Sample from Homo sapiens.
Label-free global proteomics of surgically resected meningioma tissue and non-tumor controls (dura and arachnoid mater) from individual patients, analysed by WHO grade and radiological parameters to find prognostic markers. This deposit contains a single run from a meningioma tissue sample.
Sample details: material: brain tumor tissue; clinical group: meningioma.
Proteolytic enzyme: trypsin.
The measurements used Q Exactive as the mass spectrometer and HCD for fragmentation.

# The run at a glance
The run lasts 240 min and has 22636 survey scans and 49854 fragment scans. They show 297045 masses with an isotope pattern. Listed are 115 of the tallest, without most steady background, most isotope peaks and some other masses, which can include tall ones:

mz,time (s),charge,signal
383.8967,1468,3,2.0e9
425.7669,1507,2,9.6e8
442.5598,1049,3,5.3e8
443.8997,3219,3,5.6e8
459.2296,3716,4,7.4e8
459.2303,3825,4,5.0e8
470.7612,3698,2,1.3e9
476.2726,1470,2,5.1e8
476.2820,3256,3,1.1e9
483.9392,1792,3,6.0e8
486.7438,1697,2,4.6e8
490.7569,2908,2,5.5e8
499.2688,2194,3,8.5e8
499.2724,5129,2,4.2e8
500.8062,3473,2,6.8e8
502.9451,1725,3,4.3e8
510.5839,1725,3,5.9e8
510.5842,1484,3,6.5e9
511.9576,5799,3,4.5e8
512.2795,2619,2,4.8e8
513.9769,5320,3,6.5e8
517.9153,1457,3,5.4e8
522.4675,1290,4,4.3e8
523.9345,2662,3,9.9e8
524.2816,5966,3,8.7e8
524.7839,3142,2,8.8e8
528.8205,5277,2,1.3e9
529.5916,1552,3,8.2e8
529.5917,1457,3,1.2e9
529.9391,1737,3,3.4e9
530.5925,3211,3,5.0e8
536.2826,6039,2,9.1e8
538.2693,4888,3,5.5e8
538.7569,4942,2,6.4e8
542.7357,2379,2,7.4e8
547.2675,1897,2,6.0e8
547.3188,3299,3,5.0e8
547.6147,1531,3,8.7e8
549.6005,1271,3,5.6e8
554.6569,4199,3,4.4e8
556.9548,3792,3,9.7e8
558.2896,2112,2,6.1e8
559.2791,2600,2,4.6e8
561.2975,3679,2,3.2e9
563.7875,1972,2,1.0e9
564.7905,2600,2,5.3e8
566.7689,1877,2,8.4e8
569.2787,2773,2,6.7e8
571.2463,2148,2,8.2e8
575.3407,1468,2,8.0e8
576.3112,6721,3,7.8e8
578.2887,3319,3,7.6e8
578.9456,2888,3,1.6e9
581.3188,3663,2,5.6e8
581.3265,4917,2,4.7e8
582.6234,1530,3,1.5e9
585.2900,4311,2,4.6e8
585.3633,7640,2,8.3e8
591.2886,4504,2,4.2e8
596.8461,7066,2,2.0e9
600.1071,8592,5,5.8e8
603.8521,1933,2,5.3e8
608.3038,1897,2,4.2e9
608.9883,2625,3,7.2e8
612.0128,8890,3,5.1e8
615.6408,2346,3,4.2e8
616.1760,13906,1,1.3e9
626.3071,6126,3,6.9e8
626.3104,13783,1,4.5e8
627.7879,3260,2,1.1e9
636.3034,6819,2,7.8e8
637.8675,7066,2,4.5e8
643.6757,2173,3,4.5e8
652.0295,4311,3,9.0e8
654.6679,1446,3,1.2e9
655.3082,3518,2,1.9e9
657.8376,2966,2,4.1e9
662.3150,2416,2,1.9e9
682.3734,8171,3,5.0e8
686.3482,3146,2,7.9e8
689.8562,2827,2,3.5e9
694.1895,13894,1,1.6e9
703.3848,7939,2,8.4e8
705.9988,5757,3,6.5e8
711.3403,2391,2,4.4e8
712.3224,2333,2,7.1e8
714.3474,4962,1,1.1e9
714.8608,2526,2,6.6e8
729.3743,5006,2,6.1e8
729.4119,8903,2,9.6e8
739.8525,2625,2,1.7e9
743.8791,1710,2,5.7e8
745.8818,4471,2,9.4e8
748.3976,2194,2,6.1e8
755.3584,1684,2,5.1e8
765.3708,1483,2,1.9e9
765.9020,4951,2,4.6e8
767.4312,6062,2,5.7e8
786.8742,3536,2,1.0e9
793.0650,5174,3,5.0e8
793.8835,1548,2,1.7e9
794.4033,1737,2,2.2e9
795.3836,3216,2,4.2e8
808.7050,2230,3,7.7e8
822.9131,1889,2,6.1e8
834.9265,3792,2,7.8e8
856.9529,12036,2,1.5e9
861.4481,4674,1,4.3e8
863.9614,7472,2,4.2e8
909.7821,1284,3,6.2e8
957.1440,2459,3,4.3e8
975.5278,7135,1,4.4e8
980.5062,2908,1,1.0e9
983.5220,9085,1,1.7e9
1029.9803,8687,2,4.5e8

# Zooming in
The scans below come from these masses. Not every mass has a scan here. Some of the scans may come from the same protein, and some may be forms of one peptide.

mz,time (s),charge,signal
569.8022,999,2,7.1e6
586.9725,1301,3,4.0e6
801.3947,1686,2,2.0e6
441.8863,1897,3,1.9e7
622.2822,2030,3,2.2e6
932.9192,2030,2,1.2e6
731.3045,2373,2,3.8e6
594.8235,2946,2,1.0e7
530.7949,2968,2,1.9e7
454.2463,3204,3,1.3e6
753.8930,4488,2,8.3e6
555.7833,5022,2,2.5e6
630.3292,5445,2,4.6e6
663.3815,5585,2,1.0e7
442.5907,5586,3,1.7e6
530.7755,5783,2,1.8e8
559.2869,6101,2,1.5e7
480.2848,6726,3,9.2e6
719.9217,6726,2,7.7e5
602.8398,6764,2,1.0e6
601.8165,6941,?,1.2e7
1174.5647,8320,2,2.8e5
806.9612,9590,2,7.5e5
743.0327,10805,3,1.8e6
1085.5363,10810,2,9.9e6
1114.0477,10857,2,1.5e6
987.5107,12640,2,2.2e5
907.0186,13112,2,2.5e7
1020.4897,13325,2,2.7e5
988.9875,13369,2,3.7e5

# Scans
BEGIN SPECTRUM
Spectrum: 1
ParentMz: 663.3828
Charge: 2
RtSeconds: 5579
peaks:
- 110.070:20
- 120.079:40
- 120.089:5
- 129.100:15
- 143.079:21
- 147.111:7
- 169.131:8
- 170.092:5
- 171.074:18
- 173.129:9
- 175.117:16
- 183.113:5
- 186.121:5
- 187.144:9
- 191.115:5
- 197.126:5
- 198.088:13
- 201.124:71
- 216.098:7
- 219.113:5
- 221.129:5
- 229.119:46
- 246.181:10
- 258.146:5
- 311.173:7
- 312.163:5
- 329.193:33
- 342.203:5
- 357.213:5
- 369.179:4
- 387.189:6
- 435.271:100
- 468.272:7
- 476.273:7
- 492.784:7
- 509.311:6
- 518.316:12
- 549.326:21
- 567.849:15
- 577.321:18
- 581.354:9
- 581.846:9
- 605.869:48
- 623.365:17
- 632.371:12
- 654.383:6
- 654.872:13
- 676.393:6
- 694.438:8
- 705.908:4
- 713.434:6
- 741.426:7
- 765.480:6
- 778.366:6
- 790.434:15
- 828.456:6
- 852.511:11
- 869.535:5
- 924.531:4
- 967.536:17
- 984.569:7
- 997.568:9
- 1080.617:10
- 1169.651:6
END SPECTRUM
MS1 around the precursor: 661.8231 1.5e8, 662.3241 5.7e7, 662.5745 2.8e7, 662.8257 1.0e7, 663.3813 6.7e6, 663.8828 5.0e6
Candidate sequences: {"DILDSALLRPGR": "very high"}
Protein: 26S proteasome regulatory subunit 8 (PSMC5, P62195)
Annotation:
y1+: 175.117
a2+: 201.124
b2+: 229.119
y3+: 329.193
b3+: 342.203
int(LDSA): 387.189
y8++: 435.271
y4-NH3+: 468.272
y9++: 492.784
y10++: 549.326
y5-NH3+: 581.354
y11++: 605.869
precursor-H2O++: 654.383
precursor-NH3++: 654.872
y6-NH3+: 694.438
y7-NH3+: 765.480
y8-NH3+: 852.511
y8+: 869.535
y9-NH3+: 967.536
y9+: 984.569
b9+: 997.568
y10-NH3+: 1080.617

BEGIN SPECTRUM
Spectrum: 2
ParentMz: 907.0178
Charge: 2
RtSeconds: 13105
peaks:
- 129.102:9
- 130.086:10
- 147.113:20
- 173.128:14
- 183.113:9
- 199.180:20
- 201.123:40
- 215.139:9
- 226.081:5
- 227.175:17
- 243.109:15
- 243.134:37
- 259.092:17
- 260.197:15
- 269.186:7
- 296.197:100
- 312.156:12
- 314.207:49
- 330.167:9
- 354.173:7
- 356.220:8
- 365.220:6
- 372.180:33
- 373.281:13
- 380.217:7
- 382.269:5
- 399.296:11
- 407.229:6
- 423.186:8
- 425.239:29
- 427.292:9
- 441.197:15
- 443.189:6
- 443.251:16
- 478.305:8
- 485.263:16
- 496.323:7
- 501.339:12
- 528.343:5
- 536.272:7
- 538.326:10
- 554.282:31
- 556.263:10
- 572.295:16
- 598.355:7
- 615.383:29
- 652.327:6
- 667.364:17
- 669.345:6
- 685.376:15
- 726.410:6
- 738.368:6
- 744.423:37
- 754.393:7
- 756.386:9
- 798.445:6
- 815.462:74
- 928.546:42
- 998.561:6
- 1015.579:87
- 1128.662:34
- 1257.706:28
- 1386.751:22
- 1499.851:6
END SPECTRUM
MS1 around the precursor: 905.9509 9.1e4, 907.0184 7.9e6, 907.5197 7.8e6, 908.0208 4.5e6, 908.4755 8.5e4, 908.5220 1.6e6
Candidate sequences: {"LSLLEELSLAENQLLK": "very high"}
Protein: Mimecan (OGN, P20774)
Annotation:
y1-H2O+: 129.102
y1-NH3+: 130.086
y1+: 147.113
a2+: 173.128
b2-H2O+: 183.113
int(LL-CO): 199.180
b2+: 201.123
int(LE-CO): 215.139
int(LL): 227.175
int(NQ): 243.109
int(LE): 243.134
int(EE): 259.092
y2+: 260.197
b3-H2O+: 296.197
int(ELS-H2O): 312.156
b3+: 314.207
int(ELS): 330.167
int(LLE): 356.220
y3+: 373.281
a4+: 399.296
b4+: 427.292
int(AENQ): 443.189
int(SLLE): 443.251
int(LLEE): 485.263
y4+: 501.339
b5-H2O+: 538.326
y5-NH3+: 598.355
y5+: 615.383
b6-H2O+: 667.364
b6+: 685.376
y6-H2O+: 726.410
y6+: 744.423
y7+: 815.462
y8+: 928.546
y9+: 1015.579
y10+: 1128.662
y11+: 1257.706
y12+: 1386.751

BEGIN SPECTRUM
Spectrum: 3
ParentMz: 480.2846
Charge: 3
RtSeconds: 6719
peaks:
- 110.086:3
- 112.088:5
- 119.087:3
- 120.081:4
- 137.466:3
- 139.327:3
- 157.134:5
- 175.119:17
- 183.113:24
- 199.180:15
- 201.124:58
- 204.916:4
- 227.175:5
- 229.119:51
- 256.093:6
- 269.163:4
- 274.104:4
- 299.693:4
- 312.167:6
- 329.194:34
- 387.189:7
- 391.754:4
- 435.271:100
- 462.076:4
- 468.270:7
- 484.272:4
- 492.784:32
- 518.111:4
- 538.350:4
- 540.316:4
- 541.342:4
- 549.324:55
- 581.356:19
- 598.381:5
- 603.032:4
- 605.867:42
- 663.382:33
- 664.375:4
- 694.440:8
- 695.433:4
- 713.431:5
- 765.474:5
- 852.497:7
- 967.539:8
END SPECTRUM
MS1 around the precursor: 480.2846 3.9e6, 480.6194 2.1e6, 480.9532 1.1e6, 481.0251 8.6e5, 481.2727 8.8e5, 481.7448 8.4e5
Relative to scan 1, the neutral mass is about 113.08 Da heavier. Recurring here: that scan's y1+, y3+, y8++, y9++, y10++ and y11++.
Candidate sequences: {"IDILDSALLRPGR": "very high"}
Protein: 26S proteasome regulatory subunit 8 (PSMC5, P62195)
Annotation:
immonium R-NH3: 112.088
y1+: 175.119
int(IL-CO): 199.180
a2+: 201.124
int(IL): 227.175
b2+: 229.119
int(DSA-H2O): 256.093
int(DSA): 274.104
y5++: 299.693
y3-NH3+: 312.167
y3+: 329.194
int(LDSA): 387.189
y7++: 391.754
y8++: 435.271
y4-NH3+: 468.270
y9-NH3++: 484.272
y9++: 492.784
y10-H2O++: 540.316
y10++: 549.324
y5-NH3+: 581.356
y5+: 598.381
y11++: 605.867
y12++: 663.382
y6-NH3+: 694.440
y7-NH3+: 765.474
y9-NH3+: 967.539

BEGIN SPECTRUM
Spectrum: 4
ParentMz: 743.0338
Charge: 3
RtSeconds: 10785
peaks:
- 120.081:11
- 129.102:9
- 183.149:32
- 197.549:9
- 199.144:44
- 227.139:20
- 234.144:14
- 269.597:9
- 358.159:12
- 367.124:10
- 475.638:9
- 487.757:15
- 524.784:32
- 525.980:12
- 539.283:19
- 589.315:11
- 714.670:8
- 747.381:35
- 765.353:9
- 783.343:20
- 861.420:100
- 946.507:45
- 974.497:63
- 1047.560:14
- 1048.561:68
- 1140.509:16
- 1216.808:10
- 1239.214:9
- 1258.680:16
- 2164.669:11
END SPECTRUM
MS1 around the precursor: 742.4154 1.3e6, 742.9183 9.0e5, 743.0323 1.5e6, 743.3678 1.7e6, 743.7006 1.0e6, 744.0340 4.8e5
Candidate sequences: {"[Carbamidomethyl]-RLDFTGNLIEDIEDGTFSK": "very low"}
Protein: Mimecan (OGN, P20774), if the peptide is right
Annotation:
immonium F: 120.081
y1-H2O+: 129.102
y2+: 234.144
int(IED): 358.159
b8++: 487.757
y5+: 539.283
b4+: 589.315
b6+: 747.381
y7-H2O+: 765.353
y7+: 783.343
b7+: 861.420
a8+: 946.507
b8+: 974.497
y10+: 1140.509

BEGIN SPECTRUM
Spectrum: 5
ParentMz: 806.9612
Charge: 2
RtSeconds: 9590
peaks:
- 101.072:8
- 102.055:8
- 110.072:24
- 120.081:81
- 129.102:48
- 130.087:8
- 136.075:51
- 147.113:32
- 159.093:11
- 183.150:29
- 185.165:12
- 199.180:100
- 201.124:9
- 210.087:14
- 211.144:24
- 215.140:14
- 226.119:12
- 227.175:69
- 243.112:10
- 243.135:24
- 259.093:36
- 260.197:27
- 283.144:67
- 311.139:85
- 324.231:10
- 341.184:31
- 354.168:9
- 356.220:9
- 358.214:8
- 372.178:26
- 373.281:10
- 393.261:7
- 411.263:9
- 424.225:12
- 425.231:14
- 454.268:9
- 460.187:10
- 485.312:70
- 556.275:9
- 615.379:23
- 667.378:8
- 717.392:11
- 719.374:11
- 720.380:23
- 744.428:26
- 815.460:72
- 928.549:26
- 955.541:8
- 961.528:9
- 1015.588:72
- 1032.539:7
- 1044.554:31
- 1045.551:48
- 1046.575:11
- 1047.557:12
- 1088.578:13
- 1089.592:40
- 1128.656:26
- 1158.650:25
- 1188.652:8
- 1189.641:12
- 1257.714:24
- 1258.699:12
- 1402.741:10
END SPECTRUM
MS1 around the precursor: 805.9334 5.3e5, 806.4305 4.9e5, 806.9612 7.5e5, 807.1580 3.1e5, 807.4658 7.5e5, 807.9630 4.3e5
Against scan 2, the neutral mass is about 200.11 Da lighter. Shared peaks include that scan's y3+, y5+, y6+, y7+, y8+, y9+, y10+ and y11+. Shifted by that mass: that scan's b4+ to 227.175 (b2+ here).
Candidate sequences: {"LLEELSLAENQLLK": "very high"}
Protein: Mimecan (OGN, P20774)
Annotation:
immonium Q: 101.072
immonium E: 102.055
y1-H2O+: 129.102
y1-NH3+: 130.087
y1+: 147.113
a2+: 199.180
b2+: 227.175
y2+: 260.197
int(LEE-H2O): 354.168
b3+: 356.220
int(LEE): 372.178
y3+: 373.281
y5+: 615.379
b6-H2O+: 667.378
y6+: 744.428
y7+: 815.460
y8+: 928.549
y9+: 1015.588
y10+: 1128.656
y11+: 1257.714

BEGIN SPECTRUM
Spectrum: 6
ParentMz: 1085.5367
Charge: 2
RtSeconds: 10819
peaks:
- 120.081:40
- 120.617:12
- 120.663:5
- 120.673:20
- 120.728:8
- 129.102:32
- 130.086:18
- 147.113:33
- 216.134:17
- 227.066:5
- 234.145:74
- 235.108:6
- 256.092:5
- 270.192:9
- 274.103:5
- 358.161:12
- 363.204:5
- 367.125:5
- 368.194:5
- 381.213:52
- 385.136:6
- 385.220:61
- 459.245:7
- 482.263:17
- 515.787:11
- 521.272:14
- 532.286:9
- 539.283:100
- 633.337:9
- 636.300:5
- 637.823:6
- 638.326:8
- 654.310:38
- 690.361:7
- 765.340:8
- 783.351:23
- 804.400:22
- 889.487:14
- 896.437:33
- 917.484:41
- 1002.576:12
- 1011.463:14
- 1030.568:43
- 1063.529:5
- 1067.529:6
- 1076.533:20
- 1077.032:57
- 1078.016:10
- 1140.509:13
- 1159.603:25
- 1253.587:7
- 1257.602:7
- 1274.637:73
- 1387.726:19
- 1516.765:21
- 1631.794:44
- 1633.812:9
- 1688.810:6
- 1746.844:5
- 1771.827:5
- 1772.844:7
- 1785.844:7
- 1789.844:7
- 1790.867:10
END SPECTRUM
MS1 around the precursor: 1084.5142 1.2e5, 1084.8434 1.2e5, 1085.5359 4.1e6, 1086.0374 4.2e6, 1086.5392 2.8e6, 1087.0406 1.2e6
Candidate sequences: {"RLDFTGNLIEDIEDGTFSK": "very high"}
Protein: Mimecan (OGN, P20774)
Annotation:
immonium F: 120.081
y1-H2O+: 129.102
y1-NH3+: 130.086
y1+: 147.113
y2-H2O+: 216.134
y2+: 234.145
int(FS): 235.108
int(DGT-H2O): 256.092
b2+: 270.192
int(DGT): 274.103
int(IED): 358.161
y3-H2O+: 363.204
b3-NH3+: 368.194
y3+: 381.213
b3+: 385.220
y4+: 482.263
b9++: 515.787
y5-H2O+: 521.272
b4+: 532.286
y5+: 539.283
b5+: 633.337
y6-H2O+: 636.300
b11++: 637.823
b11++ M+1: 638.326
y6+: 654.310
b6+: 690.361
y7-H2O+: 765.340
y7+: 783.351
b7+: 804.400
a8+: 889.487
y8+: 896.437
b8+: 917.484
a9+: 1002.576
y9+: 1011.463
b9+: 1030.568
precursor-H2O++: 1076.533
precursor-NH3++: 1077.032
y10+: 1140.509
b10+: 1159.603
y11+: 1253.587
b11-NH3+: 1257.602
b11+: 1274.637
b12+: 1387.726
b13+: 1516.765
b14+: 1631.794
b15+: 1688.810
b16-NH3+: 1772.844
y16+: 1785.844
b16+: 1789.844

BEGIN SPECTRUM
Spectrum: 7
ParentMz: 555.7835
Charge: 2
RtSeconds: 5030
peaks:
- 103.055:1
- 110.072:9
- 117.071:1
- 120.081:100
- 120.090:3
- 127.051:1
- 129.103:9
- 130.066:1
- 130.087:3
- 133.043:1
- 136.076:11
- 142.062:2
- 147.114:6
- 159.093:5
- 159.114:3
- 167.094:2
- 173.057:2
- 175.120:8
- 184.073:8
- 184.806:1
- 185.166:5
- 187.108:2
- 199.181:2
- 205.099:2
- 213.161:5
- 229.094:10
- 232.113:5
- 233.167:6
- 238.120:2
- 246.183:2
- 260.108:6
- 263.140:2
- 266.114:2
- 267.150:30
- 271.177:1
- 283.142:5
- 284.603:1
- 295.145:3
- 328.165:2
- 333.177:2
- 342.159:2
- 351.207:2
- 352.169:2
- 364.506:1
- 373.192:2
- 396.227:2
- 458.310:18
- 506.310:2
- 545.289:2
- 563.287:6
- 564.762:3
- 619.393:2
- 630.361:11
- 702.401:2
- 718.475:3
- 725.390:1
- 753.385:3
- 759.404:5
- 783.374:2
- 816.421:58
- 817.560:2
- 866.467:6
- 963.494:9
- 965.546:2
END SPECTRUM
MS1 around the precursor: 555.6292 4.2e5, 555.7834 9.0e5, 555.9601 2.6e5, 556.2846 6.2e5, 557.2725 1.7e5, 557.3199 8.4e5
Candidate sequences: {"FFGEGDGIIR": "very high"}
Protein: Aldehyde oxidase (AOX1, Q06278)
Annotation:
immonium F: 120.081
int(GD): 173.057
y1+: 175.120
int(FG): 205.099
a2+: 267.150
y2-NH3+: 271.177
b2+: 295.145
b3+: 352.169
y4+: 458.310
y6+: 630.361
y7+: 759.404
y8+: 816.421
y9+: 963.494

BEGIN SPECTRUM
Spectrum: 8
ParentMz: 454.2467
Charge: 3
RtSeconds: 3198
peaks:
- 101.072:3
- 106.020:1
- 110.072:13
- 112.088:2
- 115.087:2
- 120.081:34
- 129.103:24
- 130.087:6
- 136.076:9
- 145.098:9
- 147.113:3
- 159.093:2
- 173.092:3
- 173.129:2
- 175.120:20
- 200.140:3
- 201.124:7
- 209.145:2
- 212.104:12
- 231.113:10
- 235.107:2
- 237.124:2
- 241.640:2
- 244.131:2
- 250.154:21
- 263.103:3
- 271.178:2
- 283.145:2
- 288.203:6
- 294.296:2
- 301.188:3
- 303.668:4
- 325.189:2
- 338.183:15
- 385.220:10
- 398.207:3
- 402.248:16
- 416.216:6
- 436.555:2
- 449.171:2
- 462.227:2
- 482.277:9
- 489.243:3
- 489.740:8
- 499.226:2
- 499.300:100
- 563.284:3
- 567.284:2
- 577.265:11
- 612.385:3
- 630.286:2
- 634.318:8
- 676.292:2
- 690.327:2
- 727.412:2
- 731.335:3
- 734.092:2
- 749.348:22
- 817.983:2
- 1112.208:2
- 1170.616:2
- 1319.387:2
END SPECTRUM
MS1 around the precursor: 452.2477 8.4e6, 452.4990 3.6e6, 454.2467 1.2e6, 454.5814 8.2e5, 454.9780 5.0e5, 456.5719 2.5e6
Candidate sequences: {"TAKDFADIPNLR": "very high"}
Protein: Mimecan (OGN, P20774)
Annotation:
immonium R-NH3: 112.088
immonium F: 120.081
a2+: 145.098
b2+: 173.092
y1+: 175.120
int(AK): 200.140
int(PN): 212.104
int(DF-CO): 235.107
y4-NH3++: 241.640
int(KD): 244.131
y4++: 250.154
int(DF): 263.103
y2-NH3+: 271.178
y2+: 288.203
b3+: 301.188
int(IPN): 325.189
y3-NH3+: 385.220
b4-H2O+: 398.207
y3+: 402.248
b4+: 416.216
int(DFAD): 449.171
y4-NH3+: 482.277
y4+: 499.300
b5+: 563.284
y5+: 612.385
b6+: 634.318
y6+: 727.412
b7-H2O+: 731.335
b7+: 749.348

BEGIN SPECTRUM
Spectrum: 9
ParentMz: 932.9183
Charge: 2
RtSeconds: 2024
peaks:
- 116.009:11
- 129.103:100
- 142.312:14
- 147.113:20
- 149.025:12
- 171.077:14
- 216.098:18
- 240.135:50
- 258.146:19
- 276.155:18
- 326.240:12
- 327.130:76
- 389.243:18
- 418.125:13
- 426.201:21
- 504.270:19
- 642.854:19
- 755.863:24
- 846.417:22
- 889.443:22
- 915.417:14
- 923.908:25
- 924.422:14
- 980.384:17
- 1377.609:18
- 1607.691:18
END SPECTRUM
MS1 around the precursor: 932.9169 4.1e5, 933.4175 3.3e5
Candidate sequences: {"KETESEAEDNLDDLEK": "high"}
Protein: Serine/arginine repetitive matrix protein 1 (SRRM1, Q8IYB3)
Annotation:
y1-H2O+: 129.103
y1+: 147.113
b2-H2O+: 240.135
b2+: 258.146
y2+: 276.155
y3+: 389.243
y4+: 504.270
y7+: 846.417
precursor-H2O++: 923.908
precursor-NH3++: 924.422
y12+: 1377.609
y14+: 1607.691

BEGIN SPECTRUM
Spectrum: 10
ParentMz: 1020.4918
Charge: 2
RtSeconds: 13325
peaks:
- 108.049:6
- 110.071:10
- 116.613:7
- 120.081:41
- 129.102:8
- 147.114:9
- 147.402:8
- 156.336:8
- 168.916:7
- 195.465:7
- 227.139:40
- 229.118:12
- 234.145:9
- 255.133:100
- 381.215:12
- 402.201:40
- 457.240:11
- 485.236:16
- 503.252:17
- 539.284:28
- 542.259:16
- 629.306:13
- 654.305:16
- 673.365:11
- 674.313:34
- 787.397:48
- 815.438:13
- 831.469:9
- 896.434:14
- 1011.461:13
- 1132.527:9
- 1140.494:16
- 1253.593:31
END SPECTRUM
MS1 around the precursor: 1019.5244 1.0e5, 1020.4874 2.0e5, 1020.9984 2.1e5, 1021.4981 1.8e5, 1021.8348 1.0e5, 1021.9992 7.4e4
Relative to scan 6, this peptide measures about 130.09 Da lighter. Recurring here: that scan's y2+, y3+, y5+, y6+, y8+, y9+, y10+ and y11+. Shifted by that mass: that scan's b3+ to 255.133 (b2+ here), b4+ to 402.201 (b3+ here), b5+ to 503.252 (b4+ here), b7+ to 674.313 (b6+ here), b8+ to 787.397 (b7+ here).
Candidate sequences: {"[Delta:H(2)C(2)]-LDFTGNLIEDIEDGTFSK": "high"}
Protein: Mimecan (OGN, P20774)
Annotation:
immonium F: 120.081
y1-H2O+: 129.102
y1+: 147.114
a2+: 227.139
int(DI): 229.118
y2+: 234.145
b2+: 255.133
y3+: 381.215
b3+: 402.201
b4-H2O+: 485.236
b4+: 503.252
y5+: 539.284
b5-H2O+: 542.259
y6+: 654.305
b6+: 674.313
b7+: 787.397
y8+: 896.434
y9+: 1011.461
y10+: 1140.494
y11+: 1253.593

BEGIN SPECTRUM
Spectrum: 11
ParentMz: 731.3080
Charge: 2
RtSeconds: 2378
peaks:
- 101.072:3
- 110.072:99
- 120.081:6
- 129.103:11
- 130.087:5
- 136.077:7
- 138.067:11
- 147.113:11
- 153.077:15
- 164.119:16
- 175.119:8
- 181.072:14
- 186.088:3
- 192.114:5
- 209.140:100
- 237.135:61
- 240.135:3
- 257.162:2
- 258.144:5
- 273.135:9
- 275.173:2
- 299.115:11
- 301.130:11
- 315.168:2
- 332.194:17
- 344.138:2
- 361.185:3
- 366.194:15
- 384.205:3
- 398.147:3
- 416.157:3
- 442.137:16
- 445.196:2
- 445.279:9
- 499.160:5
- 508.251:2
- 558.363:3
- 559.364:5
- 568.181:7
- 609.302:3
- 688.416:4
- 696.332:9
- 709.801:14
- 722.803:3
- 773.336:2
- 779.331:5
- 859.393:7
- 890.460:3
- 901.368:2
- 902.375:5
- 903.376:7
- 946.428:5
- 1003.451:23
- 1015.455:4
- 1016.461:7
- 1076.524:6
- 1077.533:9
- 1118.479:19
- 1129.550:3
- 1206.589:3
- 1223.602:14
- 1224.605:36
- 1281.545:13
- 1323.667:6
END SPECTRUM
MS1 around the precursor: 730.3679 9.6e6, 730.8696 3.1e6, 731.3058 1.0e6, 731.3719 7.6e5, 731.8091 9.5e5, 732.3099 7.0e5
Candidate sequences: {"[Carbamyl]-HYDGSYSTFGER": "high"}
Protein: Alpha-2-macroglobulin (A2M, P01023)
Annotation:
immonium H: 110.072
immonium F: 120.081
immonium Y: 136.077
a1+: 153.077
y1+: 175.119
b1+: 181.072
b2+: 344.138
y3+: 361.185
y4+: 508.251
y5+: 609.302
y6+: 696.332
y7+: 859.393
y8+: 946.428
y9+: 1003.451
y10+: 1118.479
y11+: 1281.545

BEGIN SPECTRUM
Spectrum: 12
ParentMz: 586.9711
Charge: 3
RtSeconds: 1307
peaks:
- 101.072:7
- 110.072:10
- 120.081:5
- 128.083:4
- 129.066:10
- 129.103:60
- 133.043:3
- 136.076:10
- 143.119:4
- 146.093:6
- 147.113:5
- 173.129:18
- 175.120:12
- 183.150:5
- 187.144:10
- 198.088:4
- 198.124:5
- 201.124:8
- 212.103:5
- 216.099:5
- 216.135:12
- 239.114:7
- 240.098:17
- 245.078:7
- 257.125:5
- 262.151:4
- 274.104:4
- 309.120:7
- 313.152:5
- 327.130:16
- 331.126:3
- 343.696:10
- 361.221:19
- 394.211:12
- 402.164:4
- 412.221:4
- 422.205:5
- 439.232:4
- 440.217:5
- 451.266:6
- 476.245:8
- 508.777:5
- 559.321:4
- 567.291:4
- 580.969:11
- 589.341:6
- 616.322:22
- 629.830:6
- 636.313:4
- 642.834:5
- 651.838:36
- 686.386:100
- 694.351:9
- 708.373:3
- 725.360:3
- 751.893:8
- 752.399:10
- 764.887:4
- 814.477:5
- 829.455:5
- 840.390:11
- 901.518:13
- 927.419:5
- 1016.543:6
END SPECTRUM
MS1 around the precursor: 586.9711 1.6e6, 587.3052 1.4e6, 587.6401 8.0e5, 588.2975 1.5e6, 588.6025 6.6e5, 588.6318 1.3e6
Candidate sequences: {"QQSIAGSADSKPIDVSR": "very high"}
Protein: Aminoacyl tRNA synthase complex-interacting multifunctional protein 1 (AIMP1, Q12904)
Annotation:
a1+: 101.072
int(AG): 129.066
int(SI-CO): 173.129
y1+: 175.120
int(QS-H2O): 198.088
int(SK-H2O): 198.124
int(SI): 201.124
int(QS): 216.099
int(SK): 216.135
b2-H2O+: 239.114
b2-NH3+: 240.098
b2+: 257.125
y2+: 262.151
int(SAD): 274.104
b3-NH3+: 327.130
int(GSAD): 331.126
y6++: 343.696
y3+: 361.221
b4-H2O+: 439.232
b4-NH3+: 440.217
y8++: 451.266
y4+: 476.245
y9++: 508.777
b6-H2O+: 567.291
precursor-H2O+++: 580.969
y5+: 589.341
y12++: 616.322
y13-H2O++: 642.834
y13++: 651.838
y6+: 686.386
y14++: 708.373
b8-H2O+: 725.360
y15++: 751.893
y15++ M+1: 752.399
y7+: 814.477
b9-H2O+: 840.390
y8+: 901.518
b10-H2O+: 927.419
y9+: 1016.543

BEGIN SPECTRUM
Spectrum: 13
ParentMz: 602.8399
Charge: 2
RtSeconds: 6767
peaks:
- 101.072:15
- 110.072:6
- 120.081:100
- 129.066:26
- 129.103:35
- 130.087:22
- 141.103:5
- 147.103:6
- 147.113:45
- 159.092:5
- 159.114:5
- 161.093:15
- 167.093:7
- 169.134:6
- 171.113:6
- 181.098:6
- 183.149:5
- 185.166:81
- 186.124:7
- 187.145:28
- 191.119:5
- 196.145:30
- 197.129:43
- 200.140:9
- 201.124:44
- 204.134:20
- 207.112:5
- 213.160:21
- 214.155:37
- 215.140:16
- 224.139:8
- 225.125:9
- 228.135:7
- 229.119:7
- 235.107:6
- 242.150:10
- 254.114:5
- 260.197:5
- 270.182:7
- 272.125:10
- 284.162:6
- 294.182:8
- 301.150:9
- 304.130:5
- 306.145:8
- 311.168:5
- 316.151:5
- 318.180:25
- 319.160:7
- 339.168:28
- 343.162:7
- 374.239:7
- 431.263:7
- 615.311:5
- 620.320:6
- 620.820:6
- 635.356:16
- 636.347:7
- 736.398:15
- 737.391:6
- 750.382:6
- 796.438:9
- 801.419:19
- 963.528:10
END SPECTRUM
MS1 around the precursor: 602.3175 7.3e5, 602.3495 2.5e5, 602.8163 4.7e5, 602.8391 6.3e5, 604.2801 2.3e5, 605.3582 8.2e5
Candidate sequences: {"QINLTGFLNGK": "very high"}
Protein: Serine/arginine repetitive matrix protein 1 (SRRM1, Q8IYB3)
Annotation:
a1+: 101.072
immonium F: 120.081
y1-H2O+: 129.103
y1-NH3+: 130.087
y1+: 147.113
y2-H2O+: 186.124
y2+: 204.134
a2+: 214.155
b2-H2O+: 224.139
b2-NH3+: 225.125
b2+: 242.150
y3-NH3+: 301.150
int(TGF): 306.145
y3+: 318.180
b3-NH3+: 339.168
y4+: 431.263
y6+: 635.356
y7+: 736.398
y9+: 963.528

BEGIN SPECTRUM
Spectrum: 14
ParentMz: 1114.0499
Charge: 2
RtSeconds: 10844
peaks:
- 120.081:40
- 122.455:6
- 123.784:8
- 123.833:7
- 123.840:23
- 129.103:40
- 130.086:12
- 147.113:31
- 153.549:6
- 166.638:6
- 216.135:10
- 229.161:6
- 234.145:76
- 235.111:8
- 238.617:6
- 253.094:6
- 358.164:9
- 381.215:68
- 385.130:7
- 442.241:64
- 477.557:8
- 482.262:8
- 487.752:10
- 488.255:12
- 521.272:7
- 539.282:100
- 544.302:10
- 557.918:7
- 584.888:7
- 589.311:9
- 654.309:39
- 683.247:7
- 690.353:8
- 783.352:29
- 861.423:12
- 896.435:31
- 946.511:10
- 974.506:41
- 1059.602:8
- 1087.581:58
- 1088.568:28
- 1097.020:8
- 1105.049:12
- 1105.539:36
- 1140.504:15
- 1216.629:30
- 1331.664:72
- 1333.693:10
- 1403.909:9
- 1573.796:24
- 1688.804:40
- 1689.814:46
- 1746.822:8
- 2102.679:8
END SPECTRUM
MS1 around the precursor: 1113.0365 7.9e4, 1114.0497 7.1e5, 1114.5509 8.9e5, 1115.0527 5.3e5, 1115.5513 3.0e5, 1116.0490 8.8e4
Compared with scan 6, this peptide measures about 57.03 Da heavier. Shared peaks include scan 6's y2+, y3+, y4+, y5+, y6+, y7+, y8+ and y10+. Shifted by that mass: that scan's b3+ to 442.241, b4+ to 589.311, b5+ to 690.353, b7+ to 861.423, b8+ to 974.506.
Candidate sequences: {"[Carbamidomethyl]-RLDFTGNLIEDIEDGTFSK": "low", "RLD[Carbamidomethyl]FTGNLIEDIEDGTFSK": "very low"}
These differ only in where the modification sits.
Protein: Mimecan (OGN, P20774), if the peptide is right
Annotation under the best match:
immonium F: 120.081
y1-H2O+: 129.103
y1-NH3+: 130.086
y1+: 147.113
y2-H2O+: 216.135
y2+: 234.145
int(IED): 358.164
y3+: 381.215
b3+: 442.241
y4+: 482.262
y5-H2O+: 521.272
y5+: 539.282
b9++: 544.302
b4+: 589.311
y6+: 654.309
b5+: 690.353
y7+: 783.352
b7+: 861.423
y8+: 896.435
a8+: 946.511
b8+: 974.506
a9+: 1059.602
b9+: 1087.581
precursor-H2O++: 1105.049
precursor-NH3++: 1105.539
y10+: 1140.504
b10+: 1216.629
b11+: 1331.664
b13+: 1573.796
b14+: 1688.804
b14+ M+1: 1689.814

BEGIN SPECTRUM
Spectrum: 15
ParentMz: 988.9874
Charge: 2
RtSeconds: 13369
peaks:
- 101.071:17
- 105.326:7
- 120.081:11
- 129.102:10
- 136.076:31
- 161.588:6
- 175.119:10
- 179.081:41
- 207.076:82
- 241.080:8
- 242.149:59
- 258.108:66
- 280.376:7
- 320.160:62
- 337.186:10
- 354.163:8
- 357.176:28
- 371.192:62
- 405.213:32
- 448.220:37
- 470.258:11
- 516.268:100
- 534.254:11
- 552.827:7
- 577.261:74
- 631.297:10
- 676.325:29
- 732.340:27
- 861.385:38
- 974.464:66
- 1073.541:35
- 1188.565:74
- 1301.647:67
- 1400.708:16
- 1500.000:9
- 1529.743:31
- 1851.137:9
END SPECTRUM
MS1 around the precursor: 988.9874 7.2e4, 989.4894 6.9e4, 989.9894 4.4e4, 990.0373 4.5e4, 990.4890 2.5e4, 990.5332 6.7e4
Candidate sequences: {"[Carbamyl]-YLQEVIDVLETDGHFR": "high"}
Protein: Nucleobindin-1 (NUCB1, Q02818)
Annotation:
immonium Q: 101.071
immonium F: 120.081
immonium Y: 136.076
y1+: 175.119
a1+: 179.081
b1+: 207.076
int(LQ): 242.149
int(QE): 258.108
b2+: 320.160
int(QEV): 357.176
int(LQE): 371.192
b3+: 448.220
int(LQEV): 470.258
y4+: 516.268
b4+: 577.261
y5+: 631.297
b5+: 676.325
y6+: 732.340
y7+: 861.385
y8+: 974.464
y9+: 1073.541
y10+: 1188.565
y11+: 1301.647
y12+: 1400.708
y13+: 1529.743

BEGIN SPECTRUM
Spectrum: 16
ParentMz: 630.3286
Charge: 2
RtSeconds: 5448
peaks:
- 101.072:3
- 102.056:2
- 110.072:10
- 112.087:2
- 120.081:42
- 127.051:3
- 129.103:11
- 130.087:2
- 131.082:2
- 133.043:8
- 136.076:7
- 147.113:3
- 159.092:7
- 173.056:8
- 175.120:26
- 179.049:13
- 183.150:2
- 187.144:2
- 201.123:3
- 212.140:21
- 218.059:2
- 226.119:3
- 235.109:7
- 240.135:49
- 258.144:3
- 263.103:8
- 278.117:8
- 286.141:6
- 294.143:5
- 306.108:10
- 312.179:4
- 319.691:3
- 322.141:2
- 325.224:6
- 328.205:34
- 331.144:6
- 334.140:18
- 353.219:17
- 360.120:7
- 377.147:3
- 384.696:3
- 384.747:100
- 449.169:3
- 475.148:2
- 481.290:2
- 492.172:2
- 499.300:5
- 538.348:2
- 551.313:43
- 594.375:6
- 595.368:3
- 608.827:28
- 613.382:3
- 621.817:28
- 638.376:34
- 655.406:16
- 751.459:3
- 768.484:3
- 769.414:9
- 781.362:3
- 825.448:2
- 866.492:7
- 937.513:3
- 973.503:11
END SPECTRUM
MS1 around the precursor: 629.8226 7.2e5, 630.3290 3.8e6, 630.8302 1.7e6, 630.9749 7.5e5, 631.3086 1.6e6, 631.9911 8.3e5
Candidate sequences: {"[Carbamyl]-DFADIPNLRR": "moderate"}
Protein: Mimecan (OGN, P20774), if the peptide is right
Annotation:
immonium R-NH3: 112.087
immonium F: 120.081
y1+: 175.120
a2+: 278.117
b2+: 306.108
y5-NH3++: 319.691
y5++: 328.205
int(FAD): 334.140
b3+: 377.147
y6++: 384.747
int(PNLR): 481.290
b4+: 492.172
y9++: 551.313
precursor-NH3++: 621.817
y5-NH3+: 638.376
y5+: 655.406
y6-NH3+: 751.459
y6+: 768.484
y7-NH3+: 866.492

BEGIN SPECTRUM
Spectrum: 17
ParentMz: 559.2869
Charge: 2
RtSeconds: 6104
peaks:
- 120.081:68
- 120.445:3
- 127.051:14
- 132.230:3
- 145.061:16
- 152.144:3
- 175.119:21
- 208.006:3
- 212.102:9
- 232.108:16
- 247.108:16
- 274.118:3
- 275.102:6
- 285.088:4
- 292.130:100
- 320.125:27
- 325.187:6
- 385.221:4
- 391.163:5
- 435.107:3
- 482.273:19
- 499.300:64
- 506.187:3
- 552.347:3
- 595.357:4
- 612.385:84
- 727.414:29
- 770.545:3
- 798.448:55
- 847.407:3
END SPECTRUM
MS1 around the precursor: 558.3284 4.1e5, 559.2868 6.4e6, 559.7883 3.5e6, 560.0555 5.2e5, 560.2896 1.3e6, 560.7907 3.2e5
Compared with scan 8, this peptide measures about 243.16 Da lighter. Shared peaks include scan 8's y1+, y4+, y5+ and y6+. Moved by the same mass: scan 8's b5+ to 320.125 (b2+ here), b6+ to 391.163 (b3+ here), b7+ to 506.187 (b4+ here).
Candidate sequences: {"[Carbamidomethyl]-DFADIPNLR": "moderate"}
Protein: Mimecan (OGN, P20774), if the peptide is right
Annotation:
immonium F: 120.081
a1+: 145.061
y1+: 175.119
int(PN): 212.102
a2+: 292.130
b2+: 320.125
int(IPN): 325.187
y3-NH3+: 385.221
b3+: 391.163
y4-NH3+: 482.273
y4+: 499.300
b4+: 506.187
y5-NH3+: 595.357
y5+: 612.385
y6+: 727.414
y7+: 798.448

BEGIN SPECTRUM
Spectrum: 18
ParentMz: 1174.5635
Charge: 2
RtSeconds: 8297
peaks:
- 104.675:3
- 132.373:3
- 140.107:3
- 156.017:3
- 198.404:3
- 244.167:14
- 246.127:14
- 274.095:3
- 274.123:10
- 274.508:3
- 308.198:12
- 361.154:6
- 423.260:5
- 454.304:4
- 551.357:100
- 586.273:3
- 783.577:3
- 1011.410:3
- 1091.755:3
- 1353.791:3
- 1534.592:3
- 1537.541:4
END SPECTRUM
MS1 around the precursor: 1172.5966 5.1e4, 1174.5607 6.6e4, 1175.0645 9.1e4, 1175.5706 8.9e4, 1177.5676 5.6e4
Candidate sequences: {"C[Carbamidomethyl]LSGSVYC[Carbamidomethyl]EEVDIDAVPPLPK": "high"}
Protein: Mimecan (OGN, P20774)
Annotation:
y2+: 244.167
a2+: 246.127
b2+: 274.123
int(PPL): 308.198
b3+: 361.154
y4+: 454.304
y5+: 551.357
b6-H2O+: 586.273

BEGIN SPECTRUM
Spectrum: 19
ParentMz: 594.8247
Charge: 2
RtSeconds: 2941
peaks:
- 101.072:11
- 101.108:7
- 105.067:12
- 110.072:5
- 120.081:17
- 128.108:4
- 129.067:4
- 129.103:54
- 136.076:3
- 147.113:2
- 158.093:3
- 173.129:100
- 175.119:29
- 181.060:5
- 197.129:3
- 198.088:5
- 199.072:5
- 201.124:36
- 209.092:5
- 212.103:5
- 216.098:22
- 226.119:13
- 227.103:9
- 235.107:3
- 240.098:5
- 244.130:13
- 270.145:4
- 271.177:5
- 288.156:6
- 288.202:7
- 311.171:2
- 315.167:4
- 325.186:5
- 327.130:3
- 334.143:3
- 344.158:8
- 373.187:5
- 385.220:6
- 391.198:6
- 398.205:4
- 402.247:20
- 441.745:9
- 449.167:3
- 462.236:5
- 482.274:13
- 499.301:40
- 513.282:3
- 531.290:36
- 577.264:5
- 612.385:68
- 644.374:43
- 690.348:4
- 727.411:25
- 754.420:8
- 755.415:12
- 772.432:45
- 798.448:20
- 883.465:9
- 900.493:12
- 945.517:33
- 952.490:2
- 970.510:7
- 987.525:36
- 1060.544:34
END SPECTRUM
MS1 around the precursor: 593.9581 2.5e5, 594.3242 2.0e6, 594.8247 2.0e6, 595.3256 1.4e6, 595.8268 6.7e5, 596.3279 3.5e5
Compared with scan 8, the neutral mass is about 172.08 Da lighter. Recurring here: that scan's y1+, y2+, y3+, y4+, y5+ and y6+. Moved by the same mass: that scan's b4+ to 244.130 (b2+ here), b5+ to 391.198 (b3+ here), b6+ to 462.236 (b4+ here), b7+ to 577.264 (b5+ here).
Candidate sequences: {"KDFADIPNLR": "very high"}
Protein: Mimecan (OGN, P20774)
Annotation:
a1+: 101.108
immonium F: 120.081
y1-NH3+: 158.093
y1+: 175.119
int(PN): 212.103
b2-H2O+: 226.119
b2-NH3+: 227.103
b2+: 244.130
y2-NH3+: 271.177
y2+: 288.202
int(IPN): 325.186
int(DFA): 334.143
b3-H2O+: 373.187
y3-NH3+: 385.220
b3+: 391.198
y3+: 402.247
int(DFAD): 449.167
b4+: 462.236
y4-NH3+: 482.274
y4+: 499.301
b5+: 577.264
y5+: 612.385
b6+: 690.348
y6+: 727.411
y7+: 798.448
y8+: 945.517
y9+: 1060.544

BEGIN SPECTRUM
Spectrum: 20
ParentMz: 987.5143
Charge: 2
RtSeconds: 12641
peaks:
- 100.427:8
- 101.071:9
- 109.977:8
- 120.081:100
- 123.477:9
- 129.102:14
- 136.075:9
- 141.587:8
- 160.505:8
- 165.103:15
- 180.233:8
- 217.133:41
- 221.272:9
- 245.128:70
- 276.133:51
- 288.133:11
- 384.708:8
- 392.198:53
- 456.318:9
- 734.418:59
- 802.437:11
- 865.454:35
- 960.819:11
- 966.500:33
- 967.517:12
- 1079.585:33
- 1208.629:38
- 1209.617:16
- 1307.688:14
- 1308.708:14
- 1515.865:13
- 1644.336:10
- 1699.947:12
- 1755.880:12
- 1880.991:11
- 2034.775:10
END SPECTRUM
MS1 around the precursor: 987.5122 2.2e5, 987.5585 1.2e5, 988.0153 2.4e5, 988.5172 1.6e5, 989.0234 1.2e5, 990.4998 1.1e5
Candidate sequences: {"FQPFFVELTMPYSVIR": "high"}
Protein: Alpha-2-macroglobulin (A2M, P01023) (or a close relative)
Annotation:
immonium Q: 101.071
immonium F: 120.081
immonium Y: 136.075
int(PF-CO): 217.133
int(PF): 245.128
b2+: 276.133
y6+: 734.418
y7+: 865.454
y8+: 966.500
y9+: 1079.585
y10+: 1208.629
y11+: 1307.688

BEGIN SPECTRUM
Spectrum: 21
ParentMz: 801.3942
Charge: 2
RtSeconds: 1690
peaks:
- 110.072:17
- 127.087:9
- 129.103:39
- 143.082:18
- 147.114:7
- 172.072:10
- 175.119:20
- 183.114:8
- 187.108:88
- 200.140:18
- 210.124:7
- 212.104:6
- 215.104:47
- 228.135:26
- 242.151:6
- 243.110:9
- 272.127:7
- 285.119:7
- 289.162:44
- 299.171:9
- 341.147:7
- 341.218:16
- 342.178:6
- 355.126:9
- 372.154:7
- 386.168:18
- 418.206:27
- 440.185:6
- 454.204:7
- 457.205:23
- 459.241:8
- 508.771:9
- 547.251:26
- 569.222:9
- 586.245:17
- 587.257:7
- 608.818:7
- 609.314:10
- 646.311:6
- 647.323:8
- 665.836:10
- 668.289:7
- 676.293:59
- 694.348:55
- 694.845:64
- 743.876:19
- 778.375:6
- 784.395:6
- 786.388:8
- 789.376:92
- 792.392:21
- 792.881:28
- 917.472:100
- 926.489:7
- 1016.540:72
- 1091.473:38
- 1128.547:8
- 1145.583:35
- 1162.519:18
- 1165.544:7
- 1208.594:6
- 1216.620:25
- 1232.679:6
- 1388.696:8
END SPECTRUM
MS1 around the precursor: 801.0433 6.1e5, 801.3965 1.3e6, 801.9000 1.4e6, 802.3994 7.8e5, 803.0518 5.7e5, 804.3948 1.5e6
Candidate sequences: {"DVGNAEVKLEEENR": "very high"}
Protein: B-cell receptor-associated protein 31 (BCAP31, P51572)
Annotation:
int(GN): 172.072
y1+: 175.119
a2+: 187.108
b2+: 215.104
int(GNA): 243.110
b3+: 272.127
y2+: 289.162
int(VGNA): 342.178
int(GNAE): 372.154
b4+: 386.168
y3+: 418.206
b5+: 457.205
y7++: 459.241
y8++: 508.771
y4+: 547.251
b6-NH3+: 569.222
b6+: 586.245
y10++: 608.818
y10++ M+1: 609.314
y11++: 665.836
b7-NH3+: 668.289
y5+: 676.293
y12++: 694.348
y12++ M+1: 694.845
y13++: 743.876
y6+: 789.376
precursor-H2O++: 792.392
precursor-NH3++: 792.881
y7+: 917.472
b9+: 926.489
y8+: 1016.540
y9-NH3+: 1128.547
y9+: 1145.583
y10+: 1216.620

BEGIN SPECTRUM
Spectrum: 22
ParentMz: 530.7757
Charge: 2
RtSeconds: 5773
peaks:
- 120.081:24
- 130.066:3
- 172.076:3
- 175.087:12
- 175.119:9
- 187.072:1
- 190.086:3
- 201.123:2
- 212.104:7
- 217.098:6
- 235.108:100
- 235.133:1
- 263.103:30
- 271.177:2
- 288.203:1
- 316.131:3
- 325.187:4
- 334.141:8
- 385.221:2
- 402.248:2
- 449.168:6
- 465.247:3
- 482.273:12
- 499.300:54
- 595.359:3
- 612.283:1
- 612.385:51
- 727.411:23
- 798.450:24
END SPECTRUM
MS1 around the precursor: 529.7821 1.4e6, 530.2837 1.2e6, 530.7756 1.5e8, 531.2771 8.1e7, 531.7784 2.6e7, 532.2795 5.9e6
Compared with scan 19, this peptide measures about 128.10 Da lighter. The peaks in common include that scan's y1+, y2+, y3+, y4+, y5+, y6+ and y7+. Shifted by that mass: that scan's b3+ to 263.103 (b2+ here), b4+ to 334.141 (b3+ here), b5+ to 449.168 (b4+ here).
Candidate sequences: {"DFADIPNLR": "very high"}
Protein: Mimecan (OGN, P20774)
Annotation:
immonium F: 120.081
y1+: 175.119
int(AD): 187.072
int(PN): 212.104
a2+: 235.108
b2+: 263.103
y2-NH3+: 271.177
y2+: 288.203
b3-H2O+: 316.131
int(IPN): 325.187
b3+: 334.141
y3-NH3+: 385.221
y3+: 402.248
b4+: 449.168
y4-NH3+: 482.273
y4+: 499.300
y5-NH3+: 595.359
y5+: 612.385
y6+: 727.411
y7+: 798.450

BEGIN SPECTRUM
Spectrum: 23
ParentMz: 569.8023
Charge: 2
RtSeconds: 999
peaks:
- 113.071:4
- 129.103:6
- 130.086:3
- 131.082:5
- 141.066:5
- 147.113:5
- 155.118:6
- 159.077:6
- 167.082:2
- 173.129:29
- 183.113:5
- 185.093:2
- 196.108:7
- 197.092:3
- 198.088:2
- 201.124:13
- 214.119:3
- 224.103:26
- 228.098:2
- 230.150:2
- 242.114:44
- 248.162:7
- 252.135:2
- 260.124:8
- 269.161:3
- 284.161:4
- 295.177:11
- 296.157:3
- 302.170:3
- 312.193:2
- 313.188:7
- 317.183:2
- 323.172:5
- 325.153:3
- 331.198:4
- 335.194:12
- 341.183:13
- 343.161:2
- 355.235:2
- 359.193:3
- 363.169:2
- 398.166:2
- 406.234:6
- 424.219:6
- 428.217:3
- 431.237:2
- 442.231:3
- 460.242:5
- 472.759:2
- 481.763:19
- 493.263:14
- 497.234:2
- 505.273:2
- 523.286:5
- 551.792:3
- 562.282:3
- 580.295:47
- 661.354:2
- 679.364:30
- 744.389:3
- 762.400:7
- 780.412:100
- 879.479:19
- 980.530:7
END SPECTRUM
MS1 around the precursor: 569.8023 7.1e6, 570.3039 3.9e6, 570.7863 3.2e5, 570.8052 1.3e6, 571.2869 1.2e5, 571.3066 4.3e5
Candidate sequences: {"SATVTTVSSGTK": "moderate", "STAVTTVSSGTK": "very low"}
These differ by one swap of neighbours.
Annotation under the best match:
y1-H2O+: 129.103
y1-NH3+: 130.086
a2+: 131.082
b2-H2O+: 141.066
y1+: 147.113
b2+: 159.077
int(TV-CO): 173.129
int(TV-H2O): 183.113
int(TV): 201.124
y2-H2O+: 230.150
b3-H2O+: 242.114
y2+: 248.162
b3+: 260.124
int(TVT-H2O): 284.161
int(TVT): 302.170
a4+: 331.198
b4-H2O+: 341.183
b4+: 359.193
y9-H2O++: 431.237
b5-H2O+: 442.231
b5+: 460.242
y10-H2O++: 481.763
y7-H2O+: 661.354
y7+: 679.364
y8-H2O+: 762.400
y8+: 780.412
y9+: 879.479
y10+: 980.530

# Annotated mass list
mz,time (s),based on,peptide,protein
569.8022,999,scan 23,SATVTTVSSGTK (uncertain),-
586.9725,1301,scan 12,QQSIAGSADSKPIDVSR,AIMP1
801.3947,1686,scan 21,DVGNAEVKLEEENR,BCAP31
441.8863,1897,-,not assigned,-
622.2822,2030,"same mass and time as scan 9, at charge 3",KETESEAEDNLDDLEK,SRRM1
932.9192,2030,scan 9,KETESEAEDNLDDLEK,SRRM1
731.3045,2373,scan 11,[Carbamyl]-HYDGSYSTFGER,A2M
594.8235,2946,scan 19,KDFADIPNLR,OGN
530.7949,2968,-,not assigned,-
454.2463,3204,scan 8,TAKDFADIPNLR,OGN
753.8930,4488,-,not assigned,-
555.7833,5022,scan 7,FFGEGDGIIR,AOX1
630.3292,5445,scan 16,[Carbamyl]-DFADIPNLRR (uncertain),"OGN, if the peptide is right"
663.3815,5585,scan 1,DILDSALLRPGR,PSMC5
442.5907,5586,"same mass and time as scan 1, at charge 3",DILDSALLRPGR,PSMC5
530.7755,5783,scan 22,DFADIPNLR,OGN
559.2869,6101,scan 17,[Carbamidomethyl]-DFADIPNLR (uncertain),"OGN, if the peptide is right"
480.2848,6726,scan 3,IDILDSALLRPGR,PSMC5
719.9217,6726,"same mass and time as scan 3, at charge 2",IDILDSALLRPGR,PSMC5
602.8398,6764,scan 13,QINLTGFLNGK,SRRM1
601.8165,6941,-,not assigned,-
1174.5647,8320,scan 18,C[Carbamidomethyl]LSGSVYC[Carbamidomethyl]EEVDIDAVPPLPK,OGN
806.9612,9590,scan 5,LLEELSLAENQLLK,OGN
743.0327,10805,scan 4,[Carbamidomethyl]-RLDFTGNLIEDIEDGTFSK (only a guess),"OGN, if the peptide is right"
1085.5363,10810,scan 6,RLDFTGNLIEDIEDGTFSK,OGN
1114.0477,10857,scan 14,[Carbamidomethyl]-RLDFTGNLIEDIEDGTFSK (uncertain),"OGN, if the peptide is right"
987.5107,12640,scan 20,FQPFFVELTMPYSVIR,A2M (or a close relative)
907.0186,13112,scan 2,LSLLEELSLAENQLLK,OGN
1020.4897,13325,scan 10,[Delta:H(2)C(2)]-LDFTGNLIEDIEDGTFSK,OGN
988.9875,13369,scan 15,[Carbamyl]-YLQEVIDVLETDGHFR,NUCB1

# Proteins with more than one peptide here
- Scans 1 and 3: 2 peptides of 26S proteasome regulatory subunit 8 (PSMC5, P62195). These scans cover residues 298-310 of its 406 residues.
- Scans 2, 5, 6, 8, 10, 18, 19 and 22: 8 peptides of Mimecan (OGN, P20774). These scans cover residues 99-119 and 135-181 of its 298 residues. Scans 4, 14, 16 and 17 may belong here too.
- Scans 9 and 13: 2 peptides of Serine/arginine repetitive matrix protein 1 (SRRM1, Q8IYB3). These scans cover residues 86-96 and 870-885 of its 904 residues.
- Scans 11 and 20: 2 peptides of Alpha-2-macroglobulin (A2M, P01023). These scans cover residues 789-804 and 1020-1031 of its 1474 residues. 1 of the peptides could also come from a close relative.